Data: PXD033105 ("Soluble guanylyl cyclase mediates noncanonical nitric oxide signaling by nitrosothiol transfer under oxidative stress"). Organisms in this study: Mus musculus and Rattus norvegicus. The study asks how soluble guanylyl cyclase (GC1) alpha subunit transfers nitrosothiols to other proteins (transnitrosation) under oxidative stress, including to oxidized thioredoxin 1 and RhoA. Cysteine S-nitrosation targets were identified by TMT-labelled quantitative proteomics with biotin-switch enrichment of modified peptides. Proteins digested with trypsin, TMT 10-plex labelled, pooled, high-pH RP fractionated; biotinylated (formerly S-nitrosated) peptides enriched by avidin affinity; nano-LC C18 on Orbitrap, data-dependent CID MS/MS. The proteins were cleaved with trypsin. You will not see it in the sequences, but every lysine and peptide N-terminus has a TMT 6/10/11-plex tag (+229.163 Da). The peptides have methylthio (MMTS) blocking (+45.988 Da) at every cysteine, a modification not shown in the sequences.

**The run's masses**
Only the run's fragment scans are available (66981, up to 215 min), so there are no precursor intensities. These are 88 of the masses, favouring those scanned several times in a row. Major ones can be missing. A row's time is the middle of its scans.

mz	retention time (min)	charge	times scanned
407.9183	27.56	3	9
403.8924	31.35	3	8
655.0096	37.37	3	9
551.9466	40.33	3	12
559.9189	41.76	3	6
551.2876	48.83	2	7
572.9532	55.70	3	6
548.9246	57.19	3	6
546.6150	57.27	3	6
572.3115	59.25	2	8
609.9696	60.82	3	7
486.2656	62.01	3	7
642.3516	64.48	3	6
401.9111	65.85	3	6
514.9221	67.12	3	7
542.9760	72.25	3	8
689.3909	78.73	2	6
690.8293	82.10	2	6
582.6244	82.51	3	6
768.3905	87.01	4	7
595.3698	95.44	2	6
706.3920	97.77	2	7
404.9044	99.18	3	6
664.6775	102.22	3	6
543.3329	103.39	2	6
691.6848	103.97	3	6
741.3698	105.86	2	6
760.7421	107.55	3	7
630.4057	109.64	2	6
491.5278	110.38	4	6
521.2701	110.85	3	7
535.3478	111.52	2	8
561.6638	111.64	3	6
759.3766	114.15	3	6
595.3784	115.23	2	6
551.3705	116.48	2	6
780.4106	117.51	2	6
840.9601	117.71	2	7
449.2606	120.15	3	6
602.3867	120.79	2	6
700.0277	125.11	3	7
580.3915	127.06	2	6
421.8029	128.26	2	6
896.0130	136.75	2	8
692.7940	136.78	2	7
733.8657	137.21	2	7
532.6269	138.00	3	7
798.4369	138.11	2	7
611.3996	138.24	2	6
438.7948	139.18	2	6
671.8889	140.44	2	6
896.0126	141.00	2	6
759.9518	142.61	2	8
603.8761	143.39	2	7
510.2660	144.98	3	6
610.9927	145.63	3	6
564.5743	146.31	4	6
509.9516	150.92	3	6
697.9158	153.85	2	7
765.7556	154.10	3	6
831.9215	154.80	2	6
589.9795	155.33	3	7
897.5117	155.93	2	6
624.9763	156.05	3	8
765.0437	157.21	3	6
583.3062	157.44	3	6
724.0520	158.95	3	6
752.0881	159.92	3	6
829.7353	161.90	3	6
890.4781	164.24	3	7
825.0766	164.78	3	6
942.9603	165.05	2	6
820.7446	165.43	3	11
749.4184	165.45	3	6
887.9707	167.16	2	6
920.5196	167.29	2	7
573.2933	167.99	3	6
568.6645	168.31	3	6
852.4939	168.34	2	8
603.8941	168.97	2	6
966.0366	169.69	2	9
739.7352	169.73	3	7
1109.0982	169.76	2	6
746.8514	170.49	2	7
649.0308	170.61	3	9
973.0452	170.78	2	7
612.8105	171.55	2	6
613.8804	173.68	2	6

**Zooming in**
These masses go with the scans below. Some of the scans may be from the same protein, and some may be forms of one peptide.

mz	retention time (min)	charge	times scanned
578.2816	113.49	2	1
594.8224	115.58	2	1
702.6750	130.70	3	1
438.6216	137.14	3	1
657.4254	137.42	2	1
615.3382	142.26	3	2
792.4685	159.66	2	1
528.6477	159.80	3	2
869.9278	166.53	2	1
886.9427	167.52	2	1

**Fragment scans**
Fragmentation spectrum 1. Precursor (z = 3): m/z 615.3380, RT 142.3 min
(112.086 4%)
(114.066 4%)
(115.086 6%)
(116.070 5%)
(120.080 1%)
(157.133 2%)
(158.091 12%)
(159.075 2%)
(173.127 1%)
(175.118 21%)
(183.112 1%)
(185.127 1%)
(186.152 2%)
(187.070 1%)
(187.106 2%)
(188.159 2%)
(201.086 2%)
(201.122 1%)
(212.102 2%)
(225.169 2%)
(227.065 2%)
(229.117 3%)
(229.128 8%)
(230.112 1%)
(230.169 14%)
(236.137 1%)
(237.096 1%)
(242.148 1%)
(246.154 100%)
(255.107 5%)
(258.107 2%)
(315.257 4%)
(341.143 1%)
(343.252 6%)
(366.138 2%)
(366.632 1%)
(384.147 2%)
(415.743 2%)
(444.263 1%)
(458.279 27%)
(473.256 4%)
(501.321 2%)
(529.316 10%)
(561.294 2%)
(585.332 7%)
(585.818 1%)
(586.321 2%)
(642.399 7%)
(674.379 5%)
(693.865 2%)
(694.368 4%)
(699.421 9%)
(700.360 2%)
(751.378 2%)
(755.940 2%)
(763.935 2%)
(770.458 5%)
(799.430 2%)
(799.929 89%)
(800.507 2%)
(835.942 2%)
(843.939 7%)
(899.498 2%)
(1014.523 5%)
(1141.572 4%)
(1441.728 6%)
What each peak is:
- y1 +R, 175.118
- y2 +A, 246.154
- y5 +TVD, 561.294
- y6 +L, 674.379
- y7++ +R, 415.743
- y8++ +D, 473.256
- y13++, 693.865
- y14++ +D, 751.378
- b1 +L, 343.252
- b2 +D, 458.279
- b3 +A, 529.316
- b4 +L, 642.399
- b5 +G, 699.421
- b6 +A, 770.458
- b7 +E, 899.498
- b8 +D, 1014.523
- b9++ +R, 585.818
- b13++, 799.929
- y1-NH3, 158.091
- y2-NH3, 229.128
- a1, 315.257
- a3, 501.321
- internal AL-CO, 157.133
- internal DA-CO, 159.075
- internal TV-CO, 173.127
- internal TV-H2O, 183.112
- internal AL, 185.127
- internal DA, 187.070
- internal AE, 201.086
- internal TV, 201.122
- internal ALG, 242.148
- internal GAE, 258.107
- imm(R-NH3), 112.086
- tag ion, 230.169
- b9++ 13C, 586.321
- y13++ 13C, 694.368
Call: LDALGAEDRLTVDAR (prob. 0.99)

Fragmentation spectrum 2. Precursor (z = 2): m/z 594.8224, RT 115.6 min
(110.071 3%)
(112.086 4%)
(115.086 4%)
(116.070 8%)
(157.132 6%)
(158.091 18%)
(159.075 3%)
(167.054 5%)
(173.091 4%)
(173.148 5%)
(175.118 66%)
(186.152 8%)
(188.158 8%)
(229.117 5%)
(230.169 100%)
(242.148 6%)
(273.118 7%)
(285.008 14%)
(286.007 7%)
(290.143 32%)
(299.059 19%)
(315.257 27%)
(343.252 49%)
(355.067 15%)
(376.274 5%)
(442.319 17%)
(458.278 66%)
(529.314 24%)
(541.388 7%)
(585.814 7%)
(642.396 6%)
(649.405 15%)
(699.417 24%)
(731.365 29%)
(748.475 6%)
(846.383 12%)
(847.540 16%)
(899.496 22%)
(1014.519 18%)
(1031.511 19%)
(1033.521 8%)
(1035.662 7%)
Relative to scan 1, the neutral mass is about 655.36 Da lighter. Recurring here: scan 1's b1, b2, b3, b4, b5, b7, b8 and y1.
What each peak is:
- y1 +R, 175.118
- y2 +D, 290.143
- y7, 731.365
- y8 +D, 846.383
- b1 +L, 343.252
- b2 +D, 458.278
- b3 +A, 529.314
- b4 +L, 642.396
- b5 +G, 699.417
- b7 +AE, 899.496
- b8 +D, 1014.519
- y1-NH3, 158.091
- y2-NH3, 273.118
- a1, 315.257
- prec-H2O++, 585.814
- internal ALG, 242.148
- imm(R-NH3), 112.086
- tag ion, 230.169
Call: LDALGAEDR (prob. 0.99)

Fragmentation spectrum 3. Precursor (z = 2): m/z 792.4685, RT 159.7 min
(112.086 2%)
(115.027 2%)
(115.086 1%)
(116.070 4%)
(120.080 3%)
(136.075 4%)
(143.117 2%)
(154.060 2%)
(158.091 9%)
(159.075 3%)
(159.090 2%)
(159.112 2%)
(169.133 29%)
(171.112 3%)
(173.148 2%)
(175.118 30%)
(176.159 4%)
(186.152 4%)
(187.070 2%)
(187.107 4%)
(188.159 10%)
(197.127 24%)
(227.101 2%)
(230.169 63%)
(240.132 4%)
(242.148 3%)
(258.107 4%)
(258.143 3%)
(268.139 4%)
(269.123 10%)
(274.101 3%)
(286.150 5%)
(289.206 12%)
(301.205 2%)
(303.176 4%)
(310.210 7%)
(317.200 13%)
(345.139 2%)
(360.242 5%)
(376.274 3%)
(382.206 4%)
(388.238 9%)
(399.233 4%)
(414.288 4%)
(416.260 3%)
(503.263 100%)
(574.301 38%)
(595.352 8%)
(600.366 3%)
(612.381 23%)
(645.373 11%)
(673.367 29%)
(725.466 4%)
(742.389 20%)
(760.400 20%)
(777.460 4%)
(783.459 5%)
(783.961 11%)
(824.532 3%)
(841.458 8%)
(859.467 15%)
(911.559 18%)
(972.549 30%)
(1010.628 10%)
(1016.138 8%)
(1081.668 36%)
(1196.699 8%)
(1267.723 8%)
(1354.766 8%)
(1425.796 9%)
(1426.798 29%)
What each peak is:
- y1 +R, 175.118
- y2 +Q, 303.176
- y3 +L, 416.260
- y5 +PV, 612.381
- y6 +I, 725.466
- y7 +V, 824.532
- y8 +S, 911.559
- y9 +V, 1010.628
- y10 +A, 1081.668
- y11 +D, 1196.699
- y12 +A, 1267.723
- b1 +S, 317.200
- b2 +A, 388.238
- b3 +D, 503.263
- b4 +A, 574.301
- b5 +V, 673.367
- b6 +S, 760.400
- b7 +V, 859.467
- b8 +I, 972.549
- y1-NH3, 158.091
- y2-NH3, 286.150
- y3-NH3, 399.233
- y5-NH3, 595.352
- b6-H2O, 742.389
- b7-H2O, 841.458
- a1, 289.206
- a2, 360.242
- a5, 645.373
- prec-H2O++, 783.459
- internal AV-CO, 143.117
- internal AD-CO, 159.075
- internal VS-CO, 159.112
- internal PV-CO, 169.133
- internal AV, 171.112
- internal AD, 187.070
- internal VS, 187.107
- internal PV, 197.127
- internal AVS-H2O, 240.132
- internal LQ, 242.148
- internal ADA, 258.107
- internal AVS, 258.143
- internal VIP, 310.210
- imm(R-NH3), 112.086
- tag ion, 230.169
Call: SADAVSVIPVLQR (prob. 0.99)

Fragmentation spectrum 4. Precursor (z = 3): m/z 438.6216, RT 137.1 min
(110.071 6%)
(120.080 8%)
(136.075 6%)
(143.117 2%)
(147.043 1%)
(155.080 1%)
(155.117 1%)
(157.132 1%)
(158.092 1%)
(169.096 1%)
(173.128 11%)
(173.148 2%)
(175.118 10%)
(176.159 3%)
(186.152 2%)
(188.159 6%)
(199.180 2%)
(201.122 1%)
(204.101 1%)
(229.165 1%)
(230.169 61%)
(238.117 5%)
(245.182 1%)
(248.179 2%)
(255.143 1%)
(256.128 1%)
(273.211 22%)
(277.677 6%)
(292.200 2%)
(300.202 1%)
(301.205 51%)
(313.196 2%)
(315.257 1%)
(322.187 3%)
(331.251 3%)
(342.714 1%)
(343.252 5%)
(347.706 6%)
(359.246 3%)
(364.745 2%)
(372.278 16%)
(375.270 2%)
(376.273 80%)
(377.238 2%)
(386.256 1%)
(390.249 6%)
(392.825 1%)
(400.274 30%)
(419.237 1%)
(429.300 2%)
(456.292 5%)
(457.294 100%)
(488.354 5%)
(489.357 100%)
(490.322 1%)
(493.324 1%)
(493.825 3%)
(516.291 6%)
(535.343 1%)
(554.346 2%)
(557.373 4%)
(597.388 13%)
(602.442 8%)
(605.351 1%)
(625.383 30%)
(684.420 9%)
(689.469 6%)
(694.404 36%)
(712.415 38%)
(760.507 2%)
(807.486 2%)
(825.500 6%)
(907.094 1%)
What each peak is:
- y1 +K, 376.273
- y2 +L, 489.357
- y2++, 245.182
- y3 +I, 602.442
- y4 +S, 689.469
- y5 +A, 760.507
- b1 +A, 301.205
- b2 +V, 400.274
- b3 +G, 457.294
- b4 +P, 554.346
- b5 +A, 625.383
- b6 +S, 712.415
- b7 +I, 825.500
- y1-NH3, 359.246
- b6-H2O, 694.404
- b7-H2O, 807.486
- a1, 273.211
- a2, 372.278
- a3, 429.300
- a5, 597.388
- a6, 684.420
- internal GP, 155.080
- internal PA, 169.096
- internal SI-CO, 173.128
- internal SI, 201.122
- internal PAS-H2O, 238.117
- internal PAS, 256.128
- tag ion, 230.169
Call: AVGPASILK (prob. 0.99)

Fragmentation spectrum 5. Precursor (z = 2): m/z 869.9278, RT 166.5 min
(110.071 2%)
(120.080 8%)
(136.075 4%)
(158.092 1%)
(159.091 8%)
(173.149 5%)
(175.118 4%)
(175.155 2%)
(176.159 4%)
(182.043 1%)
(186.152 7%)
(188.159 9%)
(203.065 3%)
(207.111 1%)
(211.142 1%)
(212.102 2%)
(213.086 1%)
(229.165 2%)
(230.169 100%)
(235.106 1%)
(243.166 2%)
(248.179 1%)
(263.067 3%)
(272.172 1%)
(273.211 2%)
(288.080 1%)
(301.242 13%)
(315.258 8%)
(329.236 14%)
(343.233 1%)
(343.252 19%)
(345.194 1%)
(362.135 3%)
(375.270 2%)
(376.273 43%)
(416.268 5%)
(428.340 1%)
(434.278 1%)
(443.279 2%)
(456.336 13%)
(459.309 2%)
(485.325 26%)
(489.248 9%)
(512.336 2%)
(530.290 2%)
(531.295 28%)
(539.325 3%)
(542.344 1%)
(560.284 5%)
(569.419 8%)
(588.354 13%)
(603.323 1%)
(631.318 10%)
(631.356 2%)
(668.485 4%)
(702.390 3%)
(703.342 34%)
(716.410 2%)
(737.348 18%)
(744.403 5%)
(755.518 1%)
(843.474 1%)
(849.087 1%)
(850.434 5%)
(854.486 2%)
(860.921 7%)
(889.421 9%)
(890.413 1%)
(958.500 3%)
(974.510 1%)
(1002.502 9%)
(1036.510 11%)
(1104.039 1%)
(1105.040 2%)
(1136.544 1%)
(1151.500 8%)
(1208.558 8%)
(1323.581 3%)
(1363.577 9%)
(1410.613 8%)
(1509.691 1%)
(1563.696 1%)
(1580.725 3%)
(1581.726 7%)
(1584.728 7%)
What each peak is:
- y1 +K, 376.273
- y3 +PD, 588.354
- y4 +C, 737.348
- y5 +I, 850.434
- y6 +W, 1036.510
- y8 +GD, 1208.558
- y9 +D, 1323.581
- y10 +S, 1410.613
- b1 +V, 329.236
- b2 +S, 416.268
- b3 +D, 531.295
- b5 +GD, 703.342
- b6 +W, 889.421
- b7 +I, 1002.502
- b8 +C, 1151.500
- b10 +PD, 1363.577
- a1, 301.242
- a7, 974.510
- prec-H2O++, 860.921
- internal SD, 203.065
- internal PD, 213.086
- internal DGD, 288.080
- imm(W), 159.091
- tag ion, 230.169
Call: VSDGDWICPDK (prob. 0.99)

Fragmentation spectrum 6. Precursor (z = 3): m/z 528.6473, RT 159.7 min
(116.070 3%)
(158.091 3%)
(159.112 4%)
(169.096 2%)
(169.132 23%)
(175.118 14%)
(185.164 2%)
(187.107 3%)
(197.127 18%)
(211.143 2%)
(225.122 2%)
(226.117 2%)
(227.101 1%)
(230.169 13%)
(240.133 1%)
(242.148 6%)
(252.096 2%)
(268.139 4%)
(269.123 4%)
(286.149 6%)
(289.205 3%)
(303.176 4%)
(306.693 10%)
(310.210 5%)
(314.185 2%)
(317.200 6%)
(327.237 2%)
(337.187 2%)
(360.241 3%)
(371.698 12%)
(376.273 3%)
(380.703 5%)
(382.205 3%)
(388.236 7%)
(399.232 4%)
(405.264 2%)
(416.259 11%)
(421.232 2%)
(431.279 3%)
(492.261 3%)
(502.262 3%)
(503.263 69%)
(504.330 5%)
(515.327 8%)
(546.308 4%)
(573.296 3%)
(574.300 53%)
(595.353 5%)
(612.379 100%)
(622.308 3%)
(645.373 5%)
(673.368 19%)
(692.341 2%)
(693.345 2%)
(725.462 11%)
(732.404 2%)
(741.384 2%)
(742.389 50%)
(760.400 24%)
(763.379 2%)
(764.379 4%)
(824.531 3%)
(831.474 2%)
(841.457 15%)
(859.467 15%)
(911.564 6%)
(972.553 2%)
Same neutral mass as scan 3, at another charge and at about the same time. The peaks in common include that scan's b8, y1, y2, y3, y5, y6, y7 and y8.
What each peak is:
- y1 +R, 175.118
- y2 +Q, 303.176
- y3 +L, 416.259
- y4 +V, 515.327
- y5 +P, 612.379
- y5++, 306.693
- y6 +I, 725.462
- y7 +V, 824.531
- y8 +S, 911.564
- b1 +S, 317.200
- b2 +A, 388.236
- b3 +D, 503.263
- b4 +A, 574.300
- b5 +V, 673.368
- b6 +S, 760.400
- b7 +V, 859.467
- b8 +I, 972.553
- y1-NH3, 158.091
- y2-NH3, 286.149
- y3-NH3, 399.232
- y5-NH3, 595.353
- b6-H2O, 742.389
- b7-H2O, 841.457
- a1, 289.205
- a2, 360.241
- a4, 546.308
- a5, 645.373
- a6, 732.404
- a7, 831.474
- internal VS-CO, 159.112
- internal VS-H2O, 169.096
- internal PV-CO, 169.132
- internal VS, 187.107
- internal PV, 197.127
- internal IP, 211.143
- internal LQ, 242.148
- internal VIP, 310.210
- tag ion, 230.169
Call: SADAVSVIPVLQR (prob. 0.99)

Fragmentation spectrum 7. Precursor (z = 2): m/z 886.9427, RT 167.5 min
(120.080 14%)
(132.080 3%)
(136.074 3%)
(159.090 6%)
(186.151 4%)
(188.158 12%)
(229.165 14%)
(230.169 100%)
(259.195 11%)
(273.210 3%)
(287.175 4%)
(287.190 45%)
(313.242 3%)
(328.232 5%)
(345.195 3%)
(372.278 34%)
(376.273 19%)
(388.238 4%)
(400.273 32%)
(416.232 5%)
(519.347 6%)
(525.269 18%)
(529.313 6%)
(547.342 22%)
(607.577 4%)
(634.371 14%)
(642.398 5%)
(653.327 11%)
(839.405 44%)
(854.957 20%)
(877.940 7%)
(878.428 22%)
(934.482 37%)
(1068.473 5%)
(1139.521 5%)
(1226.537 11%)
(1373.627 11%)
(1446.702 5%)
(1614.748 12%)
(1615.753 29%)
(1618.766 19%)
What each peak is:
- y1 +K, 376.273
- y2 +C, 525.269
- y3 +Q, 653.327
- y4 +W, 839.405
- y6 +ND, 1068.473
- y8 +SA, 1226.537
- b1 +G, 287.190
- b2 +L, 400.273
- b3 +F, 547.342
- b4 +S, 634.371
- b7 +AND, 934.482
- a1, 259.195
- a2, 372.278
- a3, 519.347
- prec-H2O++, 877.940
- prec-NH3++, 878.428
- imm(F), 120.080
- imm(W), 159.090
- tag ion, 230.169
Call: GLFSANDWQCK (prob. 0.99)

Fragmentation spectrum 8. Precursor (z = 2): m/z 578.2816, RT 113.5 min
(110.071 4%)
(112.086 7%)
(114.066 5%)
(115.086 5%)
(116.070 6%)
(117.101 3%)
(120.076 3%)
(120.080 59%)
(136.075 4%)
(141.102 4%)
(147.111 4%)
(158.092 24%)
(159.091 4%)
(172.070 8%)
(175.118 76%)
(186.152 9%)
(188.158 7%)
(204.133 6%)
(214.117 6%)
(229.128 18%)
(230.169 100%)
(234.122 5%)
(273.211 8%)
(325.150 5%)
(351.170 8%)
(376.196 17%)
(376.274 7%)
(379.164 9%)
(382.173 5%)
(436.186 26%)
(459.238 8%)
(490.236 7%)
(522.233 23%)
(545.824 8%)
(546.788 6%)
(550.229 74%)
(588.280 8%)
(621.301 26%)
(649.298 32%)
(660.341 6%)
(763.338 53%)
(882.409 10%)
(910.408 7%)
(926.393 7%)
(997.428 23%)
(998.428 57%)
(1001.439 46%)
What each peak is:
- y1 +R, 175.118
- b1 +C, 379.164
- b2 +G, 436.186
- b3 +N, 550.229
- b4 +V, 649.298
- b5 +N, 763.338
- b6 +F, 910.408
- y1-NH3, 158.092
- y2-NH3, 229.128
- y3-NH3, 376.196
- y4-NH3, 490.236
- a1, 351.170
- a3, 522.233
- a4, 621.301
- a6, 882.409
- internal GN, 172.070
- internal NV, 214.117
- imm(R-NH3), 112.086
- imm(F), 120.080
- tag ion, 230.169
Call: CGNVNFAR (prob. 0.99)

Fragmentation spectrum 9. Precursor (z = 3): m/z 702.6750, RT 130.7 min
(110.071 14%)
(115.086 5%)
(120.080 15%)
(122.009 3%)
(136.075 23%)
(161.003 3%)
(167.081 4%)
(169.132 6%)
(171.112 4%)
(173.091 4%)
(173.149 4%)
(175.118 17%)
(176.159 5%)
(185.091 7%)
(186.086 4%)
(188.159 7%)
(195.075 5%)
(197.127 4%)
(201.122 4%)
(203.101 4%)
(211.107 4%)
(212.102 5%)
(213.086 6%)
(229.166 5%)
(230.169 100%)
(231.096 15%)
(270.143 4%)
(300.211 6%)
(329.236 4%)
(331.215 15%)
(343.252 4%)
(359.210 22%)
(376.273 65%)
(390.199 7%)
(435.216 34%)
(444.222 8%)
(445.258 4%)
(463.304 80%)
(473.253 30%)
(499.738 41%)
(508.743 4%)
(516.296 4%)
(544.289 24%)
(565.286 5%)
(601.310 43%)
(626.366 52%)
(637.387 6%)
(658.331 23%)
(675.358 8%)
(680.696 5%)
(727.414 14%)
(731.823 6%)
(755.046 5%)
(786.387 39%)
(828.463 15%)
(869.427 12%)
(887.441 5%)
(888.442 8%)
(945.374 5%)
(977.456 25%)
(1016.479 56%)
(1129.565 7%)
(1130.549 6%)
What each peak is:
- y1 +K, 376.273
- y2 +S, 463.304
- y3 +Y, 626.366
- y4 +T, 727.414
- y5 +T, 828.463
- y6 +C, 977.456
- b1 +E, 359.210
- b2 +N, 473.253
- b3 +A, 544.289
- b4 +G, 601.310
- b5 +G, 658.331
- b6 +Q, 786.387
- b7 +T, 887.441
- b8 +E, 1016.479
- b9 +I, 1129.565
- b7-H2O, 869.427
- a1, 331.215
- a2, 445.258
- a3, 516.296
- internal TT-H2O, 185.091
- internal NA, 186.086
- internal TT, 203.101
- internal TE-H2O, 213.086
- internal TE, 231.096
- imm(Y), 136.075
- tag ion, 230.169
Call: ENAGGQTEICTTYSK (prob. 0.99)

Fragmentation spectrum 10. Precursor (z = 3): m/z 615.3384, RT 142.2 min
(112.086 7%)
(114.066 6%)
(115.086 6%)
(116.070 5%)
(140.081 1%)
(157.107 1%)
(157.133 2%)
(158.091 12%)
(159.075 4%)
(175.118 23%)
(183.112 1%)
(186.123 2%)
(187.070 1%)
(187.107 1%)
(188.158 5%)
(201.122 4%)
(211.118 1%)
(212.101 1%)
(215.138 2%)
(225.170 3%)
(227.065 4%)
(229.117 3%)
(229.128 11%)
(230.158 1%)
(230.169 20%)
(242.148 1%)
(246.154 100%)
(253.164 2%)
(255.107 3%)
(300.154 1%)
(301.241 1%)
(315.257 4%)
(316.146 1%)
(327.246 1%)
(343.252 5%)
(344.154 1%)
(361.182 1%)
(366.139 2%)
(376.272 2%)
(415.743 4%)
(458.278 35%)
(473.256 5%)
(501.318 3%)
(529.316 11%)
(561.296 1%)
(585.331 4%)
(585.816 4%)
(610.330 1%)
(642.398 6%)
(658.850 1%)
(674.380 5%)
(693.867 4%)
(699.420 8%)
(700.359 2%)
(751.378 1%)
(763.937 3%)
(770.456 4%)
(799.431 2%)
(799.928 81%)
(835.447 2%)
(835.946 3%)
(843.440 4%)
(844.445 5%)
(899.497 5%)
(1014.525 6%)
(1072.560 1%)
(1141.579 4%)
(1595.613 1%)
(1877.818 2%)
The same precursor as scan 1 and at about the same time. Recurring here: that scan's y1, y2, y5, y6, y7++, y8++, y13++ and y14++.
What each peak is:
- y1 +R, 175.118
- y2 +A, 246.154
- y3 +D, 361.182
- y5 +TV, 561.296
- y6 +L, 674.380
- y7++ +R, 415.743
- y8++ +D, 473.256
- y13++, 693.867
- y14++ +D, 751.378
- b1 +L, 343.252
- b2 +D, 458.278
- b3 +A, 529.316
- b4 +L, 642.398
- b5 +G, 699.420
- b6 +A, 770.456
- b7 +E, 899.497
- b8 +D, 1014.525
- b9++ +R, 585.816
- b13++, 799.928
- b14++ +A, 835.447
- y1-H2O, 157.107
- y1-NH3, 158.091
- y2-NH3, 229.128
- y3-NH3, 344.154
- a1, 315.257
- a3, 501.318
- internal DA-CO, 159.075
- internal TV-H2O, 183.112
- internal DA, 187.070
- internal TV, 201.122
- internal LT, 215.138
- internal ALG, 242.148
- internal DAL, 300.154
- internal TVD, 316.146
- imm(R-NH3), 112.086
- tag ion, 230.169
- b14++ 13C, 835.946
Call: LDALGAEDRLTVDAR (prob. 0.99)

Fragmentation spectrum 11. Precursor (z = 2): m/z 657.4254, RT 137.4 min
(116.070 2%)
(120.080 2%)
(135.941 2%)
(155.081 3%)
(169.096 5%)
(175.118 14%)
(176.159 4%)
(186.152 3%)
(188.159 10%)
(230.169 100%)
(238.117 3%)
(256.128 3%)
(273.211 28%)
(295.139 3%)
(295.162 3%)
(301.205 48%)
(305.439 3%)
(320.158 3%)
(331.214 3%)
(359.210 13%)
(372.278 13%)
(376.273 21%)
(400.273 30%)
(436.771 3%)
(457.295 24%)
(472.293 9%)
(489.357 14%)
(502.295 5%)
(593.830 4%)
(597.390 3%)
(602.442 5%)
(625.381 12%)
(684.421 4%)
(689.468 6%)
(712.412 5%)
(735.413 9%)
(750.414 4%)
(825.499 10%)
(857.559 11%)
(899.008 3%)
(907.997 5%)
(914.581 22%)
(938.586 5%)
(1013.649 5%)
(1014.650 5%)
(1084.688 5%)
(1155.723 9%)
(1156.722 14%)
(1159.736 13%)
Same neutral mass as scan 4, at another charge and at about the same time. Shared peaks include scan 4's b3, b5, b6, b7, y1, y2, y3 and y4.
What each peak is:
- y1 +K, 376.273
- y2 +L, 489.357
- y3 +I, 602.442
- y4 +S, 689.468
- y6 +PA, 857.559
- y7 +G, 914.581
- y8 +V, 1013.649
- b1 +A, 301.205
- b2 +V, 400.273
- b3 +G, 457.295
- b5 +PA, 625.381
- b6 +S, 712.412
- b7 +I, 825.499
- b8 +L, 938.586
- a1, 273.211
- a2, 372.278
- a5, 597.390
- a6, 684.421
- internal GP, 155.081
- internal PA, 169.096
- internal PAS-H2O, 238.117
- internal PAS, 256.128
- tag ion, 230.169
- y8 13C, 1014.650
Call: AVGPASILK (prob. 0.99)

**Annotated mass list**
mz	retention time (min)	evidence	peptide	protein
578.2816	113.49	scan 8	CGNVNFAR	Zranb2
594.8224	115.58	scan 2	LDALGAEDR	Nudt5
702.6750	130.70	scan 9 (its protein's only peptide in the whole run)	ENAGGQTEICTTYSK	Phaf1 (rests on one peptide)
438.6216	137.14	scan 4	AVGPASILK	Zranb2
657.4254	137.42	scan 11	AVGPASILK	Zranb2
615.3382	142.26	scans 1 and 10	LDALGAEDRLTVDAR	Nudt5
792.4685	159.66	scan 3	SADAVSVIPVLQR	Nudt5
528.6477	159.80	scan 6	SADAVSVIPVLQR	Nudt5
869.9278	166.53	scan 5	VSDGDWICPDK	Zranb2
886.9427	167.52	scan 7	GLFSANDWQCK	Zranb2

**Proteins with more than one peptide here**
- Scans 1, 2, 3, 6 and 10: 3 peptides of ADP-sugar pyrophosphatase (Nudt5, Q6AY63, Rattus norvegicus). These scans cover residues 58-70 and 182-196 of its 219 residues.
- Scans 4, 5, 7, 8 and 11: 4 peptides of Zinc finger Ran-binding domain-containing protein 2 (Zranb2, O35986, Rattus norvegicus). These scans cover residues 8-18, 20-27, 62-72 and 138-146 of its 330 residues.